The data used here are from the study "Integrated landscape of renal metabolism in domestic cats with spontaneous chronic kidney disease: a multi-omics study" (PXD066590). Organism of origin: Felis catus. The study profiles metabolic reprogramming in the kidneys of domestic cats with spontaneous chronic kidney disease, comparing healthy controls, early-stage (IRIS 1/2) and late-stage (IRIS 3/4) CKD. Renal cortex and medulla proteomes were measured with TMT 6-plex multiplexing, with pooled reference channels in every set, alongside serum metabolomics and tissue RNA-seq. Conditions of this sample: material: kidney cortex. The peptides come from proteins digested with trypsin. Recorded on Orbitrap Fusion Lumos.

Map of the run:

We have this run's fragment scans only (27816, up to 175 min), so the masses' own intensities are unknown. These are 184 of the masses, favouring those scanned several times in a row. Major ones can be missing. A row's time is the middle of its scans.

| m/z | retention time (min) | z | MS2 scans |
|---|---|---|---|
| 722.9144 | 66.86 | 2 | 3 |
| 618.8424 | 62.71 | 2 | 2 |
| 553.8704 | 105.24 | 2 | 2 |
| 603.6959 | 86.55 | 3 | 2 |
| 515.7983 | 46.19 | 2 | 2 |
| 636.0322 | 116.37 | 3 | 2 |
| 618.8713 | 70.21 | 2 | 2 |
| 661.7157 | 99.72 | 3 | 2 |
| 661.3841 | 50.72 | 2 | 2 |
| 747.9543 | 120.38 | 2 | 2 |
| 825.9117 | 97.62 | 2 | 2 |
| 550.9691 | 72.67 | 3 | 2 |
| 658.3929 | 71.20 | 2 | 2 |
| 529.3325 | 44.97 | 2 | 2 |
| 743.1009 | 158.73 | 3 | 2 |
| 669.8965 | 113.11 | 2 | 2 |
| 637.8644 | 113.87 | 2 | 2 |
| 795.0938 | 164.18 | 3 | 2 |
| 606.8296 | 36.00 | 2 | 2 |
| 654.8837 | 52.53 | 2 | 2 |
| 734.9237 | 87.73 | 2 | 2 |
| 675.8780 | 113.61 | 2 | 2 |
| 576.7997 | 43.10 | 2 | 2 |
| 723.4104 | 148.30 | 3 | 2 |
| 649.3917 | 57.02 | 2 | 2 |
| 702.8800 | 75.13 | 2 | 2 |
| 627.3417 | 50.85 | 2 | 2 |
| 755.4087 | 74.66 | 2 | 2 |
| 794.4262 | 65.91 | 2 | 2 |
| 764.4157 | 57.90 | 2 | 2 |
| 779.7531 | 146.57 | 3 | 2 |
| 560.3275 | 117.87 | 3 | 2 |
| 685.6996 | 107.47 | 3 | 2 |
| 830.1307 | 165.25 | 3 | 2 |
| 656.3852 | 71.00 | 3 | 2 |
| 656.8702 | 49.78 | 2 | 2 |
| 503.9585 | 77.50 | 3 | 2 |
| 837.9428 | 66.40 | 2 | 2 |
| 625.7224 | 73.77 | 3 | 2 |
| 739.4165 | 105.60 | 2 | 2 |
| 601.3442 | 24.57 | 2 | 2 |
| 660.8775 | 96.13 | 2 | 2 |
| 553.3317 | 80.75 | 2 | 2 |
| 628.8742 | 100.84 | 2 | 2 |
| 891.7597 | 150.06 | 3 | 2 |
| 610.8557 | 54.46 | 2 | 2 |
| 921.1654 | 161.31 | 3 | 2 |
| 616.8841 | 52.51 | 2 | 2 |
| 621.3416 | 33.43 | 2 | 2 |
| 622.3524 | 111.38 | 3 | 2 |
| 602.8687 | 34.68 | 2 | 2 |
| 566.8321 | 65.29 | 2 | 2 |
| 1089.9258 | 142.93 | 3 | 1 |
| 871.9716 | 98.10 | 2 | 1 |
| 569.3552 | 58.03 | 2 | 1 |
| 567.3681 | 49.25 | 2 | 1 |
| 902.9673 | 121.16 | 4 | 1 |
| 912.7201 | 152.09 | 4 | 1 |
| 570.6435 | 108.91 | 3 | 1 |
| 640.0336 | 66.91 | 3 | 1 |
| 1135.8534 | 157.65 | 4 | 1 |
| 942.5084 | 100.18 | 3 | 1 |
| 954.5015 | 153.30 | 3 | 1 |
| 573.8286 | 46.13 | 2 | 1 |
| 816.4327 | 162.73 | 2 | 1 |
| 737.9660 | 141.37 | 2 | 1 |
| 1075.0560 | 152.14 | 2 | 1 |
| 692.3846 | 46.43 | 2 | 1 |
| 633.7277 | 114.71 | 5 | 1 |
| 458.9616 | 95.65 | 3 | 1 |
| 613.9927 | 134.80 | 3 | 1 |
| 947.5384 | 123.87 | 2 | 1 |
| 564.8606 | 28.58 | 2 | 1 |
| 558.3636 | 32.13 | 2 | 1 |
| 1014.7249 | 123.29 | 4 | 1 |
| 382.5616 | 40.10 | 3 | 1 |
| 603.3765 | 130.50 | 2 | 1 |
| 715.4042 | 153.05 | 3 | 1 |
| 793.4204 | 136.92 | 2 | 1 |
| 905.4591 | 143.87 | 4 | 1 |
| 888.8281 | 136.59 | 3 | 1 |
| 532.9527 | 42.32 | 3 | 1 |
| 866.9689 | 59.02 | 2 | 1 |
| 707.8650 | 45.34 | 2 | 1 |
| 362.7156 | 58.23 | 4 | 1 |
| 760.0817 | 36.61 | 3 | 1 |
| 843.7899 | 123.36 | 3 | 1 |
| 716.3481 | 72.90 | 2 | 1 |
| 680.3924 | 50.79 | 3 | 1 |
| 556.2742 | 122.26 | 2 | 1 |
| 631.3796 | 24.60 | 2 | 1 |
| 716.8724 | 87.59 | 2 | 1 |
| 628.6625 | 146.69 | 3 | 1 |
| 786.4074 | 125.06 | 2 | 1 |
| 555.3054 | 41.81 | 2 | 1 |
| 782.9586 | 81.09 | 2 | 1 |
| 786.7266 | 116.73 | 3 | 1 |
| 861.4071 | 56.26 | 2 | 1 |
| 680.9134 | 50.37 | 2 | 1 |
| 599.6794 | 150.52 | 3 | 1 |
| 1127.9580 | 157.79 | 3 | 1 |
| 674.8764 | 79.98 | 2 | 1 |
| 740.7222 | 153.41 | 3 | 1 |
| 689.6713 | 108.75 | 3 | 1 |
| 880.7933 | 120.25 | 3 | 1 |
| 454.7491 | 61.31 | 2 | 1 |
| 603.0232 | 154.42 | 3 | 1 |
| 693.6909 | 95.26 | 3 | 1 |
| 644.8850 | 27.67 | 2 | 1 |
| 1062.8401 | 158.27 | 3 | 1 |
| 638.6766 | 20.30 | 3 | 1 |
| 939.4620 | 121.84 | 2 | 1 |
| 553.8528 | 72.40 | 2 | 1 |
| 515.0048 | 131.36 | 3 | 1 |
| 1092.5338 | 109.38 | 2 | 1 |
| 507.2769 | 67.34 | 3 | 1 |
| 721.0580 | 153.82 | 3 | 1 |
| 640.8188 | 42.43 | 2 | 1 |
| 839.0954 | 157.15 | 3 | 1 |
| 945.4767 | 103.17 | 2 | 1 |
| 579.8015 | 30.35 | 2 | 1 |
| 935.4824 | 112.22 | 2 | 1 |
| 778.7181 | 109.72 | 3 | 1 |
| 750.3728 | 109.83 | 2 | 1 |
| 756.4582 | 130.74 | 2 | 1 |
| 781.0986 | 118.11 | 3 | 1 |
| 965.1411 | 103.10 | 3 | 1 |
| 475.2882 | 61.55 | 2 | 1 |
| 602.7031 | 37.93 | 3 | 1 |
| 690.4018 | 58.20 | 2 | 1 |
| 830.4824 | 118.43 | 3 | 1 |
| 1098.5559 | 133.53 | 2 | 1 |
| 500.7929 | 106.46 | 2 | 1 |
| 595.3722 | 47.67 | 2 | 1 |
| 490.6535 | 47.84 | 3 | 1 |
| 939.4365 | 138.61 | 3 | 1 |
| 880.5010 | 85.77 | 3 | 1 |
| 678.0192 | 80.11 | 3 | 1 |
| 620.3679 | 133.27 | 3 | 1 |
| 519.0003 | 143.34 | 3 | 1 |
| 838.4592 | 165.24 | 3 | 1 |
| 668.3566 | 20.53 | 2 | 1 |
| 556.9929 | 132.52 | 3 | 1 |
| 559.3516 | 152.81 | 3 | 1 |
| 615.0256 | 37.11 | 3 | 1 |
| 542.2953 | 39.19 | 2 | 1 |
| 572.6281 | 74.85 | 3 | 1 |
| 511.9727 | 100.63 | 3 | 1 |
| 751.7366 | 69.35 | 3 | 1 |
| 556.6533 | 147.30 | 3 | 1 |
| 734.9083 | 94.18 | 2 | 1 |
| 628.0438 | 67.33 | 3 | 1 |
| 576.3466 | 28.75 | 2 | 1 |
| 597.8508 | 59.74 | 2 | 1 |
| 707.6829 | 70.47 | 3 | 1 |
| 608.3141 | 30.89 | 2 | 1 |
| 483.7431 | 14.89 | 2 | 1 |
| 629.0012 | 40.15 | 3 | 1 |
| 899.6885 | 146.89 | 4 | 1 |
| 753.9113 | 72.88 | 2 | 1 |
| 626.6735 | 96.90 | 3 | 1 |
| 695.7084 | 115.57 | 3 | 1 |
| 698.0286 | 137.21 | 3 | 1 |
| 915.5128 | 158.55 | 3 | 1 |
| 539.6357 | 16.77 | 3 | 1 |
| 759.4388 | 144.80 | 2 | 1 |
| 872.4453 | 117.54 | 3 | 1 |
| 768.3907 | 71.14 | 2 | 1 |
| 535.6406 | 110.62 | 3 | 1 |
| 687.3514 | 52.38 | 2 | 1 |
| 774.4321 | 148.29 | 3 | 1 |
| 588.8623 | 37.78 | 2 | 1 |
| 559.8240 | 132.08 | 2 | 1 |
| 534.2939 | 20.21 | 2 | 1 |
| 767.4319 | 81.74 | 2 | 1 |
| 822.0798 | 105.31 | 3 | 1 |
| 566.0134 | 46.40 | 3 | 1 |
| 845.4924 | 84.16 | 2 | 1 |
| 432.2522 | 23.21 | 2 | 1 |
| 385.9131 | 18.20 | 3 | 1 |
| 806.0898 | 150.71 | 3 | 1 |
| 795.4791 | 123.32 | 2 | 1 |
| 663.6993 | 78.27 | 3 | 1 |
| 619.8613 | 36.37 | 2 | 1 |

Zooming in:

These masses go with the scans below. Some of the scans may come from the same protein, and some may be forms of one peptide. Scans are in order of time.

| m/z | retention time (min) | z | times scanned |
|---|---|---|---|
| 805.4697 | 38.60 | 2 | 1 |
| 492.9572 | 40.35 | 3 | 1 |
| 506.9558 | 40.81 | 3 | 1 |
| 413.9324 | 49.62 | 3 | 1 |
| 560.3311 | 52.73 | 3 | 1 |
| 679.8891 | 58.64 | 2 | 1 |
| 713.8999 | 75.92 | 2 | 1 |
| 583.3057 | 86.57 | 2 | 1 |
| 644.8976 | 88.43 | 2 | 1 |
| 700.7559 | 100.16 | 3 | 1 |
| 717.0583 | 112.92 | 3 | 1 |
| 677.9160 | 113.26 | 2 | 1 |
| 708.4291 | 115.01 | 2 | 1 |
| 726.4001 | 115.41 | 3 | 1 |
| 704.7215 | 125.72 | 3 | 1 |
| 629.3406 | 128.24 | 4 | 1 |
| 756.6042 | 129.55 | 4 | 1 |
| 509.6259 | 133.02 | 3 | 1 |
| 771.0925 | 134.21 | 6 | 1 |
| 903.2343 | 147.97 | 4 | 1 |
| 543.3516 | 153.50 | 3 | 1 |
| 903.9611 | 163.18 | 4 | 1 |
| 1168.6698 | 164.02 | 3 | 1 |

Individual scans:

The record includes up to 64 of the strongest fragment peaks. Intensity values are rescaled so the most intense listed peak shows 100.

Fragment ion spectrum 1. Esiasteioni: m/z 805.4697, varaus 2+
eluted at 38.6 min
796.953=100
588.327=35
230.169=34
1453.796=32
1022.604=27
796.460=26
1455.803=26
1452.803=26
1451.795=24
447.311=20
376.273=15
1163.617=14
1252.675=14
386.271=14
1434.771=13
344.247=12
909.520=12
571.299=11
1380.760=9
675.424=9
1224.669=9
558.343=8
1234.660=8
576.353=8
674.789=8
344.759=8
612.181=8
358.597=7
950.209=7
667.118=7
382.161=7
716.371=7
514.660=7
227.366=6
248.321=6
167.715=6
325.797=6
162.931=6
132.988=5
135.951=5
Proposed peptide: [+229.1629]-RSDLYAVEAK[+229.1629], probability 0.99
Peaks accounted for:
- 230.169: whole tag
- 376.273: y1
- 386.271: b1
- 447.311: y2
- 558.343: y3-H2O
- 571.299: b3-NH3
- 576.353: y3
- 588.327: b3
- 675.424: y4
- 796.460: p-H2O++
- 796.953: p-NH3++
- 909.520: y6
- 1022.604: y7
- 1163.617: b8
- 1224.669: y9
- 1234.660: b9

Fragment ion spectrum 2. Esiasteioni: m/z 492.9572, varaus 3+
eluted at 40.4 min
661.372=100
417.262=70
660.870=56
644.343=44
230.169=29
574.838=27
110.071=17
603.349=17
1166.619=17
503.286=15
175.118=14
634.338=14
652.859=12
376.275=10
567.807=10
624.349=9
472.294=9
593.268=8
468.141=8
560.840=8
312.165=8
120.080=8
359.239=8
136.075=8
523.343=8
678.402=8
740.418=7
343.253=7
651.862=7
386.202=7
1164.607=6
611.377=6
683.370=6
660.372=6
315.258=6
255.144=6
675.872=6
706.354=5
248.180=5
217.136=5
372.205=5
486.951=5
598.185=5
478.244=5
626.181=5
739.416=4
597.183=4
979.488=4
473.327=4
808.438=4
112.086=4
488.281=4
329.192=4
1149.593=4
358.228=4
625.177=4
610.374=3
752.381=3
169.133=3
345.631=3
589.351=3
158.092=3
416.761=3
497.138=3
Proposed peptide: [+229.1629]-IEGDFK[+229.1629]GPR, probability 0.99
Peaks accounted for:
- 112.086: Imm-R-NH3
- 120.080: Imm-F
- 158.092: y1-NH3
- 175.118: y1
- 230.169: whole tag
- 255.144: y2-NH3
- 312.165: y3-NH3
- 315.258: a1
- 329.192: y3
- 343.253: b1
- 417.262: y5++
- 472.294: b2
- 486.951: p-H2O+++
- 503.286: y7++
- 567.807: y8++
- 574.838: b6++
- 603.349: b7++
- 644.343: b4

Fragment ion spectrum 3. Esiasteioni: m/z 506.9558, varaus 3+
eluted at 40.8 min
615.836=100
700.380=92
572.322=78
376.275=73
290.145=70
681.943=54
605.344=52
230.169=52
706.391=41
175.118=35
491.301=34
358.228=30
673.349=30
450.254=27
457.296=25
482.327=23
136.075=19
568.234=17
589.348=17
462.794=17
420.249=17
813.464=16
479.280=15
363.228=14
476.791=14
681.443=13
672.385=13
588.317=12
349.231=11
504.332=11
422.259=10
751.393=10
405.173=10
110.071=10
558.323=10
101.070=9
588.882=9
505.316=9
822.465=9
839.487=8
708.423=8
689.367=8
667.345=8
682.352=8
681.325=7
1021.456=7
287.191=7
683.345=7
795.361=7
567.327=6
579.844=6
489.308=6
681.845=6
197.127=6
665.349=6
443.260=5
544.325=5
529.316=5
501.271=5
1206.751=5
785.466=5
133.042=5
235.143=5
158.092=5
Proposed peptide: [+229.1629]-QVDQLTNDK[+229.1629], probability 0.99
Peaks accounted for:
- 101.070: Imm-Q
- 230.169: whole tag
- 358.228: b1
- 376.275: y1
- 457.296: b2
- 491.301: y2
- 544.325: a3
- 572.322: b3
- 588.317: y3-NH3
- 605.344: y3
- 672.385: a4
- 689.367: y4-NH3
- 700.380: b4
- 706.391: y4
- 785.466: a5
- 813.464: b5

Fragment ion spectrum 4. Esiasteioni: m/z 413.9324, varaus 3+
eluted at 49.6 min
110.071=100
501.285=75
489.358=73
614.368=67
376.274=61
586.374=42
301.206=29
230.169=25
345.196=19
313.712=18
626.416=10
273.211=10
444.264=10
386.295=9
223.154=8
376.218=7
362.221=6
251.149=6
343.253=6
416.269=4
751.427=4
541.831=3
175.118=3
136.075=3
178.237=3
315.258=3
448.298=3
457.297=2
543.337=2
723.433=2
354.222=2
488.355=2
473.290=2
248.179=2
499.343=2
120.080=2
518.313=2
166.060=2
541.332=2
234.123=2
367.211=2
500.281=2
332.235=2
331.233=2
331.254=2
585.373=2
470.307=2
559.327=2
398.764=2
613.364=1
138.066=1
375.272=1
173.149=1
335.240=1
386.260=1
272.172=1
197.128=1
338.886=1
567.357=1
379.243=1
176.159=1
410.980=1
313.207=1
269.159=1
Proposed peptide: [+229.1629]-DVGLHLK[+229.1629], probability 0.95; alternatively [+229.1629]-DVGLHIK[+229.1629], probability 0.05
I/L variants: identical fragment masses.
Peaks accounted for (best match):
- 110.071: Imm-H
- 223.154: int LH-CO
- 230.169: whole tag
- 251.149: int LH
- 313.712: y3++
- 345.196: b1
- 367.211: b5-H2O++
- 376.218: b5++
- 376.274: y1
- 398.764: y5++
- 416.269: a2
- 444.264: b2
- 448.298: y6++
- 473.290: a3
- 489.358: y2
- 501.285: b3
- 586.374: a4
- 614.368: b4
- 626.416: y3
- 723.433: a5
- 751.427: b5

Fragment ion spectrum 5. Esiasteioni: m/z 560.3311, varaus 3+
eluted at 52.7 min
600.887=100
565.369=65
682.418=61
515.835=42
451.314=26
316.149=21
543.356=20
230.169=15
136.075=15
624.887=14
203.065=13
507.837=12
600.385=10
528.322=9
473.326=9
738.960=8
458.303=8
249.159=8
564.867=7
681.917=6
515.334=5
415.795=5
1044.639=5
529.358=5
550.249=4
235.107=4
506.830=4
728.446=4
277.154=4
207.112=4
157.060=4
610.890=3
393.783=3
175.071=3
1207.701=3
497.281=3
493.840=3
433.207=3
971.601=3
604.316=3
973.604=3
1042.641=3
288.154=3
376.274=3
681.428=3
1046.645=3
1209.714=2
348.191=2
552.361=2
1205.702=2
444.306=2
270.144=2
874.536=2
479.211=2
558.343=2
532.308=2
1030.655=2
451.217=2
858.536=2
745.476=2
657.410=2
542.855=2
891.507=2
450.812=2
Proposed peptide: SDLYAVEAK[+229.1629]K[+229.1629]P, probability 0.99
Peaks accounted for:
- 136.075: Imm-Y
- 175.071: a2
- 203.065: b2
- 207.112: int YA-CO
- 230.169: whole tag
- 235.107: int YA
- 249.159: int LY-CO
- 277.154: int LY
- 288.154: a3
- 316.149: b3
- 348.191: int LYA
- 415.795: y3++
- 451.217: a4
- 451.314: y4++
- 473.326: y2
- 479.211: b4
- 506.830: y5-H2O++
- 515.835: y5++
- 550.249: b5
- 558.343: int EAK[+229.1629]
- 565.369: y6++
- 600.887: y7++
- 657.410: int VEAK[+229.1629]
- 682.418: y8++
- 738.960: y9++
- 1030.655: y5

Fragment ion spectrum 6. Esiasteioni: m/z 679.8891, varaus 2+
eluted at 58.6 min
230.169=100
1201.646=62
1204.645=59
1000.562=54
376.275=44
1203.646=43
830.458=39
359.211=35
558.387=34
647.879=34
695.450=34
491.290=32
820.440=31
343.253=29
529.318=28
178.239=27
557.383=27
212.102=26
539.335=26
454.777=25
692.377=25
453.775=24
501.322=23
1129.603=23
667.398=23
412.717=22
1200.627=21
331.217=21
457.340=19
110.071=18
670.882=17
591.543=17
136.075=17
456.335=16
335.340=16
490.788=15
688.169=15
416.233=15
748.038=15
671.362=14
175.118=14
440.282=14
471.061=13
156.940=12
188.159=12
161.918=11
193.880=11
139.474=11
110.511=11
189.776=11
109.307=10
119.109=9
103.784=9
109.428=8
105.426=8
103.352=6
Proposed peptide: [+229.1629]-EGLYQYK[+229.1629], probability 0.99
Peaks accounted for:
- 136.075: Imm-Y
- 230.169: whole tag
- 331.217: a1
- 359.211: b1
- 376.275: y1
- 416.233: b2
- 501.322: a3
- 529.318: b3
- 539.335: y2
- 667.398: y3
- 670.882: p-H2O++
- 692.377: b4
- 820.440: b5
- 830.458: y4
- 1000.562: y6

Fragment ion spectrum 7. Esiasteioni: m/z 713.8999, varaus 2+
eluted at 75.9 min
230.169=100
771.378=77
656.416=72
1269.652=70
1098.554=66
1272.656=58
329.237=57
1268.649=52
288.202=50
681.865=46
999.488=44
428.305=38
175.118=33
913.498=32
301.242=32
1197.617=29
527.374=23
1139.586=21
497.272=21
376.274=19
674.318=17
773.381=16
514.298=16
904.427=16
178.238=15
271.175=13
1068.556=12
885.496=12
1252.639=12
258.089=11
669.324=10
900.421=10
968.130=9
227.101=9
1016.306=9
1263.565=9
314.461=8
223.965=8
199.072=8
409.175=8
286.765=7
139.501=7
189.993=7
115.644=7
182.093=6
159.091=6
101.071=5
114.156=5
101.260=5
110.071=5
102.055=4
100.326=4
Proposed peptide: [+229.1629]-VVVEPC[+57.0215]PELR, probability 0.99
Peaks accounted for:
- 102.055: Imm-E
- 175.118: y1
- 227.101: int EP
- 230.169: whole tag
- 258.089: int PC[+57.0215]
- 271.175: y2-NH3
- 288.202: y2
- 301.242: a1
- 329.237: b1
- 428.305: b2
- 497.272: y4-NH3
- 514.298: y4
- 527.374: b3
- 656.416: b4
- 771.378: y6
- 900.421: y7
- 913.498: b6
- 999.488: y8
- 1098.554: y9
- 1139.586: b8

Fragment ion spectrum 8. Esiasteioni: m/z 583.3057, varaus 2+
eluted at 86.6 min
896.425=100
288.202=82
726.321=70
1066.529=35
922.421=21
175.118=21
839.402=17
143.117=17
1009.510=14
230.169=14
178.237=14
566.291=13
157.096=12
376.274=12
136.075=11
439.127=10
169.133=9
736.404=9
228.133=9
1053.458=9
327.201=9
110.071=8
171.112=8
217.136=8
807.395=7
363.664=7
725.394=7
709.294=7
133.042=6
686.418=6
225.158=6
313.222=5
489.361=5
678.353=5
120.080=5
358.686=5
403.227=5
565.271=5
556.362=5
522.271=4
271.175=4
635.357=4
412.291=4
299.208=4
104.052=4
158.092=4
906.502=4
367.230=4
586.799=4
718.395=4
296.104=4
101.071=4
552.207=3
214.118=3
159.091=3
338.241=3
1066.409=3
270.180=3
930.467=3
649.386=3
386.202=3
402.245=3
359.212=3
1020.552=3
Proposed peptide: VGLGIC[+57.0215]YDIR, probability 0.99
Peaks accounted for:
- 133.042: Imm-C(cam)
- 136.075: Imm-Y
- 143.117: int GL-CO
- 157.096: b2
- 158.092: y1-NH3
- 171.112: int GL
- 175.118: y1
- 228.133: int GLG
- 270.180: b3
- 271.175: y2-NH3
- 288.202: y2
- 299.208: a4
- 327.201: b4
- 363.664: y5++
- 386.202: y3-NH3
- 403.227: y3
- 439.127: int C[+57.0215]YD
- 552.207: int IC[+57.0215]YD
- 566.291: y4
- 709.294: y5-NH3
- 726.321: y5
- 839.402: y6
- 896.425: y7
- 1009.510: y8
- 1066.529: y9

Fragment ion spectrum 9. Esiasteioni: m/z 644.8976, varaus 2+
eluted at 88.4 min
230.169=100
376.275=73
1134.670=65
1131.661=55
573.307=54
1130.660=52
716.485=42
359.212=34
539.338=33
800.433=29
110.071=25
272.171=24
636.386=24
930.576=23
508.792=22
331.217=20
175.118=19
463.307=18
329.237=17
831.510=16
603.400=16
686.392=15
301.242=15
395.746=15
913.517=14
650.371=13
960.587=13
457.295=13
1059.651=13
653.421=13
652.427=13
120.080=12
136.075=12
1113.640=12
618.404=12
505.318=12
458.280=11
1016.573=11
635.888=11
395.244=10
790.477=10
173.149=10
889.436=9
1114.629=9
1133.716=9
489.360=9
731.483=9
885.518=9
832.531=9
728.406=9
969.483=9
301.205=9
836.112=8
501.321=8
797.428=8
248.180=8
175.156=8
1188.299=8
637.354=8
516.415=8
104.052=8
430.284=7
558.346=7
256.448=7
Proposed peptide: [+229.1629]-DIDLNLK[+229.1629], probability 0.30; alternatively [+229.1629]-DLDINLK[+229.1629], probability 0.30; alternatively [+229.1629]-DLDLNLK[+229.1629], probability 0.30
I/L variants: identical fragment masses.
Peaks accounted for (best match):
- 230.169: whole tag
- 376.275: y1
- 430.284: a2
- 458.280: b2
- 489.360: y2
- 573.307: b3
- 603.400: y3
- 635.888: p-H2O++
- 636.386: p-NH3++
- 686.392: b4
- 716.485: y4
- 800.433: b5
- 831.510: y5
- 885.518: a6
- 913.517: b6

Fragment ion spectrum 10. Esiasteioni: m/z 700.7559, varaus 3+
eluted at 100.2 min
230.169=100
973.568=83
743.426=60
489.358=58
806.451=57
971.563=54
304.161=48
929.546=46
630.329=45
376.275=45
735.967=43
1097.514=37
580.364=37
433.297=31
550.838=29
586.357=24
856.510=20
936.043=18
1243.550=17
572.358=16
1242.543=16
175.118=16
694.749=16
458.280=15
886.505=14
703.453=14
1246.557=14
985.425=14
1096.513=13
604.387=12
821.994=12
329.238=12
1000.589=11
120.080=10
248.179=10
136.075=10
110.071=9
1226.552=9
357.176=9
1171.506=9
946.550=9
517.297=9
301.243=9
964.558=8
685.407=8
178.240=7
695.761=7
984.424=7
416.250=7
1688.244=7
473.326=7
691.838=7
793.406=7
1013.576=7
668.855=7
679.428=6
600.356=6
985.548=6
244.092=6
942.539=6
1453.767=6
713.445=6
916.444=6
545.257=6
Proposed peptide: [+229.1629]-VEGDLK[+229.1629]APEVDIK[+229.1629], probability 0.99
Peaks accounted for:
- 230.169: whole tag
- 301.243: a1
- 329.238: b1
- 376.275: y1
- 458.280: b2
- 489.358: y2
- 550.838: b6++
- 586.357: b7++
- 604.387: y3
- 630.329: b4
- 679.428: y8++
- 694.749: p-H2O+++
- 703.453: y4
- 735.967: y9++
- 806.451: b11++
- 821.994: y11++
- 886.505: y12++
- 929.546: y6
- 1000.589: y7

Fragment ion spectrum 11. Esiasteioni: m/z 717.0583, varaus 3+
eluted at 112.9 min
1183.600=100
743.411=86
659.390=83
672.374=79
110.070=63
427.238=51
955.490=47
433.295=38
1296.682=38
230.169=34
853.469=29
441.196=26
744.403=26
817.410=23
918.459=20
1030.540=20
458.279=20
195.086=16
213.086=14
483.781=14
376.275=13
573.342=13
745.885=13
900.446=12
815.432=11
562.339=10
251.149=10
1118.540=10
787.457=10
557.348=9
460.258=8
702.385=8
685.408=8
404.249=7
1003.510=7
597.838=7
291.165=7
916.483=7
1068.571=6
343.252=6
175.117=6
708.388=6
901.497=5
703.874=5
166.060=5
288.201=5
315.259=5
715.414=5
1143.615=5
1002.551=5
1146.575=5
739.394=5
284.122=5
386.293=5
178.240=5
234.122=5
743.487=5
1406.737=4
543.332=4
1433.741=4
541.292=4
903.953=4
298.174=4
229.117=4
Proposed peptide: [+229.1629]-IDVDAPDIDIHGPEGK[+229.1629], probability 0.99
Peaks accounted for:
- 110.070: Imm-H
- 195.086: int HG
- 213.086: int PD
- 229.117: int DI
- 230.169: whole tag
- 251.149: int IH
- 284.122: int DAP
- 315.259: a1
- 343.252: b1
- 376.275: y1
- 427.238: y6++
- 433.295: y2
- 441.196: int PDID
- 458.279: b2
- 483.781: y7++
- 541.292: y8++
- 557.348: b3
- 562.339: y3
- 597.838: y9++
- 659.390: y4
- 672.374: b4
- 703.874: y11++
- 715.414: a5
- 739.394: y12++
- 743.411: b5
- 745.885: b12++
- 853.469: y6
- 903.953: y15++
- 955.490: b7
- 1068.571: b8
- 1183.600: b9
- 1296.682: b10
- 1406.737: y11
- 1433.741: b11

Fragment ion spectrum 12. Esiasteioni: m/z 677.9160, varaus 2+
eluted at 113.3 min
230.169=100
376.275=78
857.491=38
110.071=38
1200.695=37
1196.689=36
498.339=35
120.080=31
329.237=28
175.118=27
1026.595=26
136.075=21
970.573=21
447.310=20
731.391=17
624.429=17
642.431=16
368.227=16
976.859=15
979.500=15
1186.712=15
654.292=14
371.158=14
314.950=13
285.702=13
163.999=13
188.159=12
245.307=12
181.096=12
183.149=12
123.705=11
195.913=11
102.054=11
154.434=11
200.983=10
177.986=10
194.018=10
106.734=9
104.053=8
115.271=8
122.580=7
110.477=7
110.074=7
Proposed peptide: [+229.1629]-VGQTLELPLR, probability 0.90
Peaks accounted for:
- 102.054: Imm-E
- 175.118: y1
- 230.169: whole tag
- 329.237: b1
- 368.227: y3-NH3
- 498.339: y4
- 857.491: b6
- 970.573: b7
- 1026.595: y9

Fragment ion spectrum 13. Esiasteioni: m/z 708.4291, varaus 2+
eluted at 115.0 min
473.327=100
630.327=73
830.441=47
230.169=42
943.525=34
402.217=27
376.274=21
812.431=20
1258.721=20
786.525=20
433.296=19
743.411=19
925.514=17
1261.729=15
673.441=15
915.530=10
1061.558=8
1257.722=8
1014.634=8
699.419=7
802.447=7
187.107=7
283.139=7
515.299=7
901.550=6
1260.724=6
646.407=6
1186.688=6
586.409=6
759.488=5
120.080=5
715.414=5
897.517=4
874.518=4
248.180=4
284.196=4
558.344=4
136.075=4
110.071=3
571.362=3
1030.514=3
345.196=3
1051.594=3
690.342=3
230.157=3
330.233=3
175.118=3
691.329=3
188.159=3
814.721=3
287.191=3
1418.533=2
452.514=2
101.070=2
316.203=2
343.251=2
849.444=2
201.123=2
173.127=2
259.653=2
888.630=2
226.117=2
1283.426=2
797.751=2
Proposed peptide: [+229.1629]-GDLDISIPK[+229.1629], probability 0.99
Peaks accounted for:
- 173.127: int IS-CO
- 201.123: int IS
- 230.169: whole tag
- 287.191: b1
- 376.274: y1
- 402.217: b2
- 473.327: y2
- 515.299: b3
- 586.409: y3
- 630.327: b4
- 673.441: y4
- 699.419: p-H2O++
- 715.414: a5
- 743.411: b5
- 786.525: y5
- 802.447: a6
- 812.431: b6-H2O
- 830.441: b6
- 901.550: y6
- 915.530: a7
- 925.514: b7-H2O
- 943.525: b7
- 1014.634: y7

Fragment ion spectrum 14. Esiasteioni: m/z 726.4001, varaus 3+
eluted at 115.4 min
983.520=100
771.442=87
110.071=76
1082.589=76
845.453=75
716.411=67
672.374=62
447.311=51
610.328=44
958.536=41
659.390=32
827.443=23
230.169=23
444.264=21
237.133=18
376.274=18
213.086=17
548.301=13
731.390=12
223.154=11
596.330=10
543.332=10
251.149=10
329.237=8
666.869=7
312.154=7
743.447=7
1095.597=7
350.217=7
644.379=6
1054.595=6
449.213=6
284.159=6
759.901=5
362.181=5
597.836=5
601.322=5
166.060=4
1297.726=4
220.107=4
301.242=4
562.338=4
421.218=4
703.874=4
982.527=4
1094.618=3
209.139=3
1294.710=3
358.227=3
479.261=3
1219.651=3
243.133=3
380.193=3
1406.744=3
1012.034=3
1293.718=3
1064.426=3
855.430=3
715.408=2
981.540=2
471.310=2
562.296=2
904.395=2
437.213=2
Proposed peptide: [+229.1629]-VDVEVPDVHIEGPDAK[+229.1629], probability 0.99
Peaks accounted for:
- 110.071: Imm-H
- 209.139: int VH-CO
- 213.086: int PD
- 223.154: int HI-CO
- 230.169: whole tag
- 237.133: int VH
- 243.133: int IE
- 251.149: int HI
- 301.242: a1
- 312.154: int VPD
- 329.237: b1
- 350.217: int VHI
- 362.181: int HIE-H2O
- 376.274: y1
- 380.193: int HIE
- 437.213: int HIEG
- 444.264: b2
- 447.311: y2
- 449.213: int PDVH
- 479.261: int VHIE
- 543.332: b3
- 548.301: y8++
- 562.296: int PDVHI
- 562.338: y3
- 597.836: y9++
- 601.322: b9-H2O++
- 610.328: b9++
- 644.379: a4
- 659.390: y4
- 666.869: b10++
- 672.374: b4
- 703.874: y11++
- 716.411: y5
- 731.390: b11++
- 743.447: a5
- 759.901: b12++
- 771.442: b5
- 827.443: y6-H2O
- 845.453: y6
- 958.536: y7
- 983.520: b7
- 1054.595: a8
- 1082.589: b8
- 1095.597: y8
- 1219.651: b9
- 1406.744: y11

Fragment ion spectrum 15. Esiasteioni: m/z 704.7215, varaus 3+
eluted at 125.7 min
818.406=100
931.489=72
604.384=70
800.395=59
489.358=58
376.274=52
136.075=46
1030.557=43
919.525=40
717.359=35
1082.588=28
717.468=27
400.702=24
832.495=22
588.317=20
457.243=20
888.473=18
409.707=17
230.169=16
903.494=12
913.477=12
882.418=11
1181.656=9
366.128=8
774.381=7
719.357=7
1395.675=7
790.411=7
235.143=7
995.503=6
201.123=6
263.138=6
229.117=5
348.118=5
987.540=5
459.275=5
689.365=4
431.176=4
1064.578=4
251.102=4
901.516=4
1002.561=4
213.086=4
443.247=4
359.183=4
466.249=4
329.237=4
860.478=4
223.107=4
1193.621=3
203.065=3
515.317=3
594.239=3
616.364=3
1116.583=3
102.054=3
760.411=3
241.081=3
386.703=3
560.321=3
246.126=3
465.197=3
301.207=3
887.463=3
Proposed peptide: [+229.1629]-AGTEETIVYSDIDLK[+229.1629], probability 0.99
Peaks accounted for:
- 102.054: Imm-E
- 136.075: Imm-Y
- 201.123: int DI-CO
- 203.065: int SD
- 223.107: int YS-CO
- 229.117: int DI
- 230.169: whole tag
- 235.143: int VY-CO
- 251.102: int YS
- 263.138: int VY
- 301.207: b1
- 348.118: int YSD-H2O
- 366.128: int YSD
- 376.274: y1
- 431.176: int SDID
- 443.247: int ETIV
- 459.275: b3
- 465.197: int VYSD
- 489.358: y2
- 560.321: a4
- 588.317: b4
- 604.384: y3
- 689.365: a5
- 717.359: b5
- 717.468: y4
- 790.411: a6
- 800.395: b6-H2O
- 818.406: b6
- 832.495: y5
- 901.516: y6-H2O
- 903.494: a7
- 913.477: b7-H2O
- 919.525: y6
- 931.489: b7
- 1002.561: a8
- 1030.557: b8
- 1064.578: y7-H2O
- 1082.588: y7
- 1181.656: y8
- 1193.621: b9
- 1395.675: b11

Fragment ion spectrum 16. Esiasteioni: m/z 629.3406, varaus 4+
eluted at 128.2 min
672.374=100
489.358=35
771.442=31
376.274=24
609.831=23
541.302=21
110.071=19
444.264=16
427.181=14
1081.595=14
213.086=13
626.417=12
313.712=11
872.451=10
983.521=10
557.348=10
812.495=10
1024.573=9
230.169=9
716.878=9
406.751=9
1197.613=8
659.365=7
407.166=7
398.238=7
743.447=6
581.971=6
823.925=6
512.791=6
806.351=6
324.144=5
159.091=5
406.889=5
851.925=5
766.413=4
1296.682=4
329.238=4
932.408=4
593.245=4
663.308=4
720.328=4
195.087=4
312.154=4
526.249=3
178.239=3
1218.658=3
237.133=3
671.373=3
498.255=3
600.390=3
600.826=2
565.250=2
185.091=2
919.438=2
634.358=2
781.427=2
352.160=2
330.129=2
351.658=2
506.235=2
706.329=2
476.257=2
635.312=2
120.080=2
Proposed peptide: [+229.1629]-VDIDVPDVDVHGPDWHLK[+229.1629], probability 0.99
Peaks accounted for:
- 110.071: Imm-H
- 159.091: Imm-W
- 185.091: int PD-CO
- 195.087: int HG
- 213.086: int PD
- 230.169: whole tag
- 237.133: int VH
- 312.154: int DVP
- 313.712: y3++
- 324.144: int WH
- 329.238: b1
- 330.129: int DVD
- 352.160: int DVH
- 376.274: y1
- 398.238: y4-NH3++
- 406.751: y4++
- 406.889: y8+++
- 407.166: int HGPD
- 427.181: int DVPD
- 444.264: b2
- 489.358: y2
- 512.791: y6++
- 526.249: int PDVDV
- 541.302: y7++
- 557.348: b3
- 581.971: y13+++
- 600.826: y8-H2O++
- 609.831: y8++
- 626.417: y3
- 659.365: y9++
- 663.308: int PDVDVH
- 672.374: b4
- 716.878: y10++
- 743.447: a5
- 766.413: y11++
- 771.442: b5
- 812.495: y4
- 823.925: y12++
- 851.925: b14++
- 872.451: y13++
- 983.521: b7
- 1024.573: y6
- 1081.595: y7
- 1197.613: b9
- 1218.658: y8
- 1296.682: b10

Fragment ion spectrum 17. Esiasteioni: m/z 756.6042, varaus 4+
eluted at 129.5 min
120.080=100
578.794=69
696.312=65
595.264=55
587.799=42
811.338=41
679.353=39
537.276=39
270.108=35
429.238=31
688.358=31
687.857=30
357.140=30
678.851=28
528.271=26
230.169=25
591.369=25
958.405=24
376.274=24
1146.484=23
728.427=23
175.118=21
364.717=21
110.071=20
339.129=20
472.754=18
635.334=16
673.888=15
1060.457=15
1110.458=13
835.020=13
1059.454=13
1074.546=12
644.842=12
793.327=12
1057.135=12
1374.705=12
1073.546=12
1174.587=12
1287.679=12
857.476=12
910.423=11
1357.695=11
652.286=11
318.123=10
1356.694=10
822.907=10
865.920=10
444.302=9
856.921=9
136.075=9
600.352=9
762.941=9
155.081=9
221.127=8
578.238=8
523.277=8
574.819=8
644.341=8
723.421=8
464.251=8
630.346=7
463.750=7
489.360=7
Proposed peptide: [+229.1629]-ITFHESETLSPGDSFSTFDTPYC[+57.0215]R, probability 0.99
Peaks accounted for:
- 110.071: Imm-H
- 120.080: Imm-F
- 136.075: Imm-Y
- 155.081: int PG
- 175.118: y1
- 230.169: whole tag
- 270.108: int PGD
- 318.123: y2-NH3
- 357.140: int SPGD
- 364.717: b4++
- 429.238: b5++
- 444.302: b2
- 463.750: b6-H2O++
- 464.251: b6-H2O++ isotope
- 472.754: b6++
- 528.271: b7-H2O++
- 537.276: b7++
- 578.238: y4-NH3
- 578.794: b8-H2O++
- 587.799: b8++
- 591.369: b3
- 595.264: y4
- 635.334: b9-H2O++
- 644.341: b9++
- 644.842: b9++ isotope
- 678.851: b10-H2O++
- 679.353: b10-H2O++ isotope
- 687.857: b10++
- 688.358: b10++ isotope
- 696.312: y5
- 728.427: b4
- 793.327: y6-H2O
- 811.338: y6
- 856.921: b14-H2O++
- 857.476: b5
- 865.920: b14++
- 958.405: y7
- 1059.454: y8
- 1060.457: y8 isotope
- 1073.546: b7
- 1074.546: b7 isotope
- 1146.484: y9
- 1174.587: b8
- 1287.679: b9
- 1356.694: b10-H2O
- 1357.695: b10-H2O isotope
- 1374.705: b10

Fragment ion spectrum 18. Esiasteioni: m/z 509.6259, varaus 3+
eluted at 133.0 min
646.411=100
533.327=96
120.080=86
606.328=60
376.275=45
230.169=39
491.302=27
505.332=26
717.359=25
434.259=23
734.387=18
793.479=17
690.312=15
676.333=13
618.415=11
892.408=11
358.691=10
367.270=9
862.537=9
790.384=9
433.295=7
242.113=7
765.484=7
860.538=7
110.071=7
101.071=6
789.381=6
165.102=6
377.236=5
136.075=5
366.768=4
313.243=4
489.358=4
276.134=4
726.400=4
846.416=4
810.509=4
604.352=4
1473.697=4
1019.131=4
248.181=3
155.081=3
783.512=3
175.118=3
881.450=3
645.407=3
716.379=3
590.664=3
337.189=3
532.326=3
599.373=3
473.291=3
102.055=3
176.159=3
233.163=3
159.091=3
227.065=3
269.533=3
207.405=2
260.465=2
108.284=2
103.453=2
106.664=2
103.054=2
Proposed peptide: [+229.1629]-FGVLFQDDK[+229.1629], probability 0.99
Peaks accounted for:
- 101.071: Imm-Q
- 120.080: Imm-F
- 230.169: whole tag
- 276.134: int FQ
- 358.691: y4-H2O++
- 376.275: y1
- 377.236: b1
- 434.259: b2
- 473.291: y2-H2O
- 491.302: y2
- 505.332: a3
- 533.327: b3
- 606.328: y3
- 618.415: a4
- 646.411: b4
- 716.379: y4-H2O
- 717.359: y4-NH3
- 734.387: y4
- 765.484: a5
- 793.479: b5
- 881.450: y5

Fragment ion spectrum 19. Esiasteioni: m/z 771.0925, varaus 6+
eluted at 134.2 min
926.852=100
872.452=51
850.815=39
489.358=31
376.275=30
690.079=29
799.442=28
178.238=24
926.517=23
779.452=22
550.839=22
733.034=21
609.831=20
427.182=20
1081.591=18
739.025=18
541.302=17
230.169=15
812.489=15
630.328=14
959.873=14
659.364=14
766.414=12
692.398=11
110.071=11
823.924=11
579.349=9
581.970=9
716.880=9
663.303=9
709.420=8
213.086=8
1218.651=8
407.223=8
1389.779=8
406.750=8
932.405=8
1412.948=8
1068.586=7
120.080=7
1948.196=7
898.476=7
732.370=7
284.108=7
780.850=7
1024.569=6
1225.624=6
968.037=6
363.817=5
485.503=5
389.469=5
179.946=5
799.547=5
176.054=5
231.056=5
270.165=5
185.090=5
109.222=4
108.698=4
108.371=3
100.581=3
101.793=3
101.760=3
Proposed peptide: [+229.1629]-VEGDLK[+229.1629]GPEVDIK[+229.1629]GPNVDIDVPDVDVHGPDWHLK[+229.1629] via the M+1 peak, probability 0.99
Peaks accounted for:
- 110.071: Imm-H
- 185.090: int PD-CO
- 213.086: int PD
- 230.169: whole tag
- 376.275: y1
- 406.750: y4++
- 427.182: int DVPD
- 489.358: y2
- 541.302: y7++
- 550.839: b6++
- 579.349: b7++
- 581.970: y13+++
- 609.831: y8++
- 630.328: b4
- 659.364: y9++
- 663.303: int PDVDVH
- 690.079: b13+++
- 692.398: b9++
- 716.880: y10++
- 766.414: y11++
- 779.452: b16+++
- 799.442: b11++
- 812.489: y4
- 823.924: y12++
- 850.815: b18+++
- 872.452: y13++
- 926.852: b20+++
- 959.873: b21+++
- 1024.569: y6
- 1081.591: y7
- 1218.651: y8
- 1389.779: b20++

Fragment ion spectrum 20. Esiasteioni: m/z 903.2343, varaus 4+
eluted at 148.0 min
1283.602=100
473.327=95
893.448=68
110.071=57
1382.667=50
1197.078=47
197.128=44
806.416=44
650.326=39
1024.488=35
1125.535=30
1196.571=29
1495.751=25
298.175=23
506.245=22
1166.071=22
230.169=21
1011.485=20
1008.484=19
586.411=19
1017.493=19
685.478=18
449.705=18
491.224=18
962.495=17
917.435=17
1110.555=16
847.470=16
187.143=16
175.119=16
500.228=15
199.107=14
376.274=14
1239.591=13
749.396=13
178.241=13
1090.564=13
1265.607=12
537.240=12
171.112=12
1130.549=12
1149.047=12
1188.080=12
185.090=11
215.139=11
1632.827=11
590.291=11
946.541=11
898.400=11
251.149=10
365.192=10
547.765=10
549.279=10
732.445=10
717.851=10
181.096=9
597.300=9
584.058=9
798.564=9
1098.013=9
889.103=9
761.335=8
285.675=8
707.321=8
Proposed peptide: [+229.1629]-IIFEDDQC[+57.0215]LAFHDISPQAPTHFLVIPK[+229.1629], probability 0.99
Peaks accounted for:
- 110.071: Imm-H
- 230.169: whole tag
- 298.175: int ISP
- 376.274: y1
- 473.327: y2
- 586.411: y3
- 685.478: y4
- 732.445: b4
- 798.564: y5
- 847.470: b5
- 889.103: b21+++
- 917.435: b13++
- 946.541: y15++
- 962.495: b6
- 1008.484: b15-H2O++
- 1017.493: b15++
- 1090.564: b7
- 1495.751: y24-NH3++

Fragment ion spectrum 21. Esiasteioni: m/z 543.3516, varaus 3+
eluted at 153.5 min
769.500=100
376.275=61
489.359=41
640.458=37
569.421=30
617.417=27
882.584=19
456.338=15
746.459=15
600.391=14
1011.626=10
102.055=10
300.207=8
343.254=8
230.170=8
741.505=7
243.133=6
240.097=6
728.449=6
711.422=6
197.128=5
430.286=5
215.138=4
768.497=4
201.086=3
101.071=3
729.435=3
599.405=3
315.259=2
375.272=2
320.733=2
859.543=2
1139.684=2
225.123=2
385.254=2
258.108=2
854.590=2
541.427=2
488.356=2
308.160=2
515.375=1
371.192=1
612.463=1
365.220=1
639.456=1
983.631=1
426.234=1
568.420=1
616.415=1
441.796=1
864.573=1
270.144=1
Proposed peptide: [+229.1629]-ILLAELEQLK[+229.1629], probability 0.99
Peaks accounted for:
- 101.071: Imm-Q
- 102.055: Imm-E
- 201.086: int AE
- 215.138: int EL-CO
- 225.123: int EL-H2O
- 230.170: whole tag
- 240.097: int EQ-H2O
- 243.133: int EL
- 258.108: int EQ
- 315.259: a1
- 343.254: b1
- 365.220: y4-NH3++
- 371.192: int LEQ
- 376.275: y1
- 456.338: b2
- 489.359: y2
- 541.427: a3
- 569.421: b3
- 599.405: y3-H2O
- 600.391: y3-NH3
- 612.463: a4
- 617.417: y3
- 640.458: b4
- 728.449: y4-H2O
- 729.435: y4-NH3
- 741.505: a5
- 746.459: y4
- 769.500: b5
- 854.590: a6
- 859.543: y5
- 864.573: b6-H2O
- 882.584: b6
- 983.631: a7
- 1011.626: b7
- 1139.684: b8

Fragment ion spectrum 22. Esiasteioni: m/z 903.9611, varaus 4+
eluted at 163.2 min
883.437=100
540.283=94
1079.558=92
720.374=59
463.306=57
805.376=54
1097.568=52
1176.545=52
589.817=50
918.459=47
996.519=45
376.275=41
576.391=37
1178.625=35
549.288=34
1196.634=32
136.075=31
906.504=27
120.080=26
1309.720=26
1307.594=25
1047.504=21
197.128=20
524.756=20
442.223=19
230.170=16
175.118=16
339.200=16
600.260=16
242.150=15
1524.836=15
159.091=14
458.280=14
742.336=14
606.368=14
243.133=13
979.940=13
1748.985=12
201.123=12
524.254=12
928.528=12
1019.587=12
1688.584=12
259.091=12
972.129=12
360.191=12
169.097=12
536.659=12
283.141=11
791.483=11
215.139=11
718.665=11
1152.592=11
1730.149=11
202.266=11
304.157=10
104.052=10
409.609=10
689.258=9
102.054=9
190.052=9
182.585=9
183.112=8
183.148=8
Proposed peptide: [+229.1629]-TTDEELEEMLESGNPAIFTSGIIDSQISK[+229.1629], probability 0.90
Peaks accounted for:
- 102.054: Imm-E
- 104.052: Imm-M
- 120.080: Imm-F
- 230.170: whole tag
- 283.141: int NPA
- 376.275: y1
- 463.306: y2
- 576.391: y3
- 791.483: y5
- 805.376: b5
- 906.504: y6
- 918.459: b6
- 1019.587: y7
- 1047.504: b7
- 1176.545: b8
- 1307.594: b9
- 1524.836: y12

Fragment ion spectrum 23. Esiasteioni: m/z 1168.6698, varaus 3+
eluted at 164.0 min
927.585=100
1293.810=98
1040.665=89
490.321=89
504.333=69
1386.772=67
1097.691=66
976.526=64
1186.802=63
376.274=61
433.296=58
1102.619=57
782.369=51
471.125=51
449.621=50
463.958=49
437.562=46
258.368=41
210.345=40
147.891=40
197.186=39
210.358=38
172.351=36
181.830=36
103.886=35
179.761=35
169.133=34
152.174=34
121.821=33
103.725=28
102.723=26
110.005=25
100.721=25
Proposed peptide: [+229.1629]-LFPVQLLGPVPEDGIALGAPVLTESGQAAGK[+229.1629] via the M+1 peak, probability 0.90
Peaks accounted for:
- 376.274: y1
- 433.296: y2
- 490.321: b2
- 504.333: y3
- 927.585: b6
- 976.526: y8
- 1040.665: b7
- 1097.691: b8
- 1293.810: b10
- 1386.772: y12

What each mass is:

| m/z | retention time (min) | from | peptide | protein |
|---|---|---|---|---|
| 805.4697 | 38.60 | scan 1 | [+229.1629]-RSDLYAVEAK[+229.1629] | NIT2 |
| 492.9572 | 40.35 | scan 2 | [+229.1629]-IEGDFK[+229.1629]GPR | AHNAK |
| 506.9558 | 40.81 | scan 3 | [+229.1629]-QVDQLTNDK[+229.1629] | VIM |
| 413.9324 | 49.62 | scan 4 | [+229.1629]-DVGLHLK[+229.1629] | AHNAK |
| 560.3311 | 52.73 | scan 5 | SDLYAVEAK[+229.1629]K[+229.1629]P | NIT2 |
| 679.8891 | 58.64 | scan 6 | [+229.1629]-EGLYQYK[+229.1629] | EIF3A |
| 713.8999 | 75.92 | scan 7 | [+229.1629]-VVVEPC[+57.0215]PELR | IBA57 |
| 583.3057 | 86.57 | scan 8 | VGLGIC[+57.0215]YDIR | NIT2 |
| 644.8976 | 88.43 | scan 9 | [+229.1629]-DIDLNLK[+229.1629] (I or L uncertain) | AHNAK |
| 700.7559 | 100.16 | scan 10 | [+229.1629]-VEGDLK[+229.1629]APEVDIK[+229.1629] | AHNAK |
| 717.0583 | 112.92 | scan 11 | [+229.1629]-IDVDAPDIDIHGPEGK[+229.1629] | AHNAK |
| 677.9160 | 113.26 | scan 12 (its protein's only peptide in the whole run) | [+229.1629]-VGQTLELPLR | NUP210 (rests on one peptide) |
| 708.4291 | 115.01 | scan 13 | [+229.1629]-GDLDISIPK[+229.1629] | AHNAK |
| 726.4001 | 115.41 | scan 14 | [+229.1629]-VDVEVPDVHIEGPDAK[+229.1629] | AHNAK |
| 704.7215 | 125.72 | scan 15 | [+229.1629]-AGTEETIVYSDIDLK[+229.1629] | NIT2 |
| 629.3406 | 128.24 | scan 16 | [+229.1629]-VDIDVPDVDVHGPDWHLK[+229.1629] | AHNAK |
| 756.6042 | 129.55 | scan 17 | [+229.1629]-ITFHESETLSPGDSFSTFDTPYC[+57.0215]R | NIT2 |
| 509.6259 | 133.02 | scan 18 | [+229.1629]-FGVLFQDDK[+229.1629] | ABRACL |
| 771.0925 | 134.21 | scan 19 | [+229.1629]-VEGDLK[+229.1629]GPEVDIK[+229.1629]GPNVDIDVPDVDVHGPDWHLK[+229.1629] via the M+1 peak | AHNAK |
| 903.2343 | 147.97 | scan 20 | [+229.1629]-IIFEDDQC[+57.0215]LAFHDISPQAPTHFLVIPK[+229.1629] | HINT1 |
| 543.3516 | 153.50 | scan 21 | [+229.1629]-ILLAELEQLK[+229.1629] | VIM |
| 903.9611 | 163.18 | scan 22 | [+229.1629]-TTDEELEEMLESGNPAIFTSGIIDSQISK[+229.1629] | STX3 |
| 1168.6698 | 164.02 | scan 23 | [+229.1629]-LFPVQLLGPVPEDGIALGAPVLTESGQAAGK[+229.1629] via the M+1 peak | IBA57 |

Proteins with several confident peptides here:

- Scans 1, 5, 8, 15 and 17: 5 peptides of Omega-amidase NIT2 (NIT2, A0ABI7X8I0). These scans cover residues 122-155, 233-247 and 263-274 of its 274 residues.
- Scans 2, 4, 9, 10, 11, 13, 14, 16 and 19: 9 peptides of PDZ domain-containing protein (AHNAK, A0ABI8ARC1). These scans cover residues 1453-1459, 2847-2859, 3082-3088, 3247-3262, 4157-4174, 4211-4226, 4269-4302, 4522-4530 and 5014-5022 of its 5751 residues.
- Scans 3 and 21: 2 peptides of Vimentin (VIM, A0ABI7YXG4). These scans cover residues 130-139 and 160-168 of its 466 residues.
- Scans 7 and 23: 2 peptides of CAF17 C-terminal domain-containing protein (IBA57, A0ABI7ZZ04). These scans cover residues 257-266 and 388-418 of its 465 residues.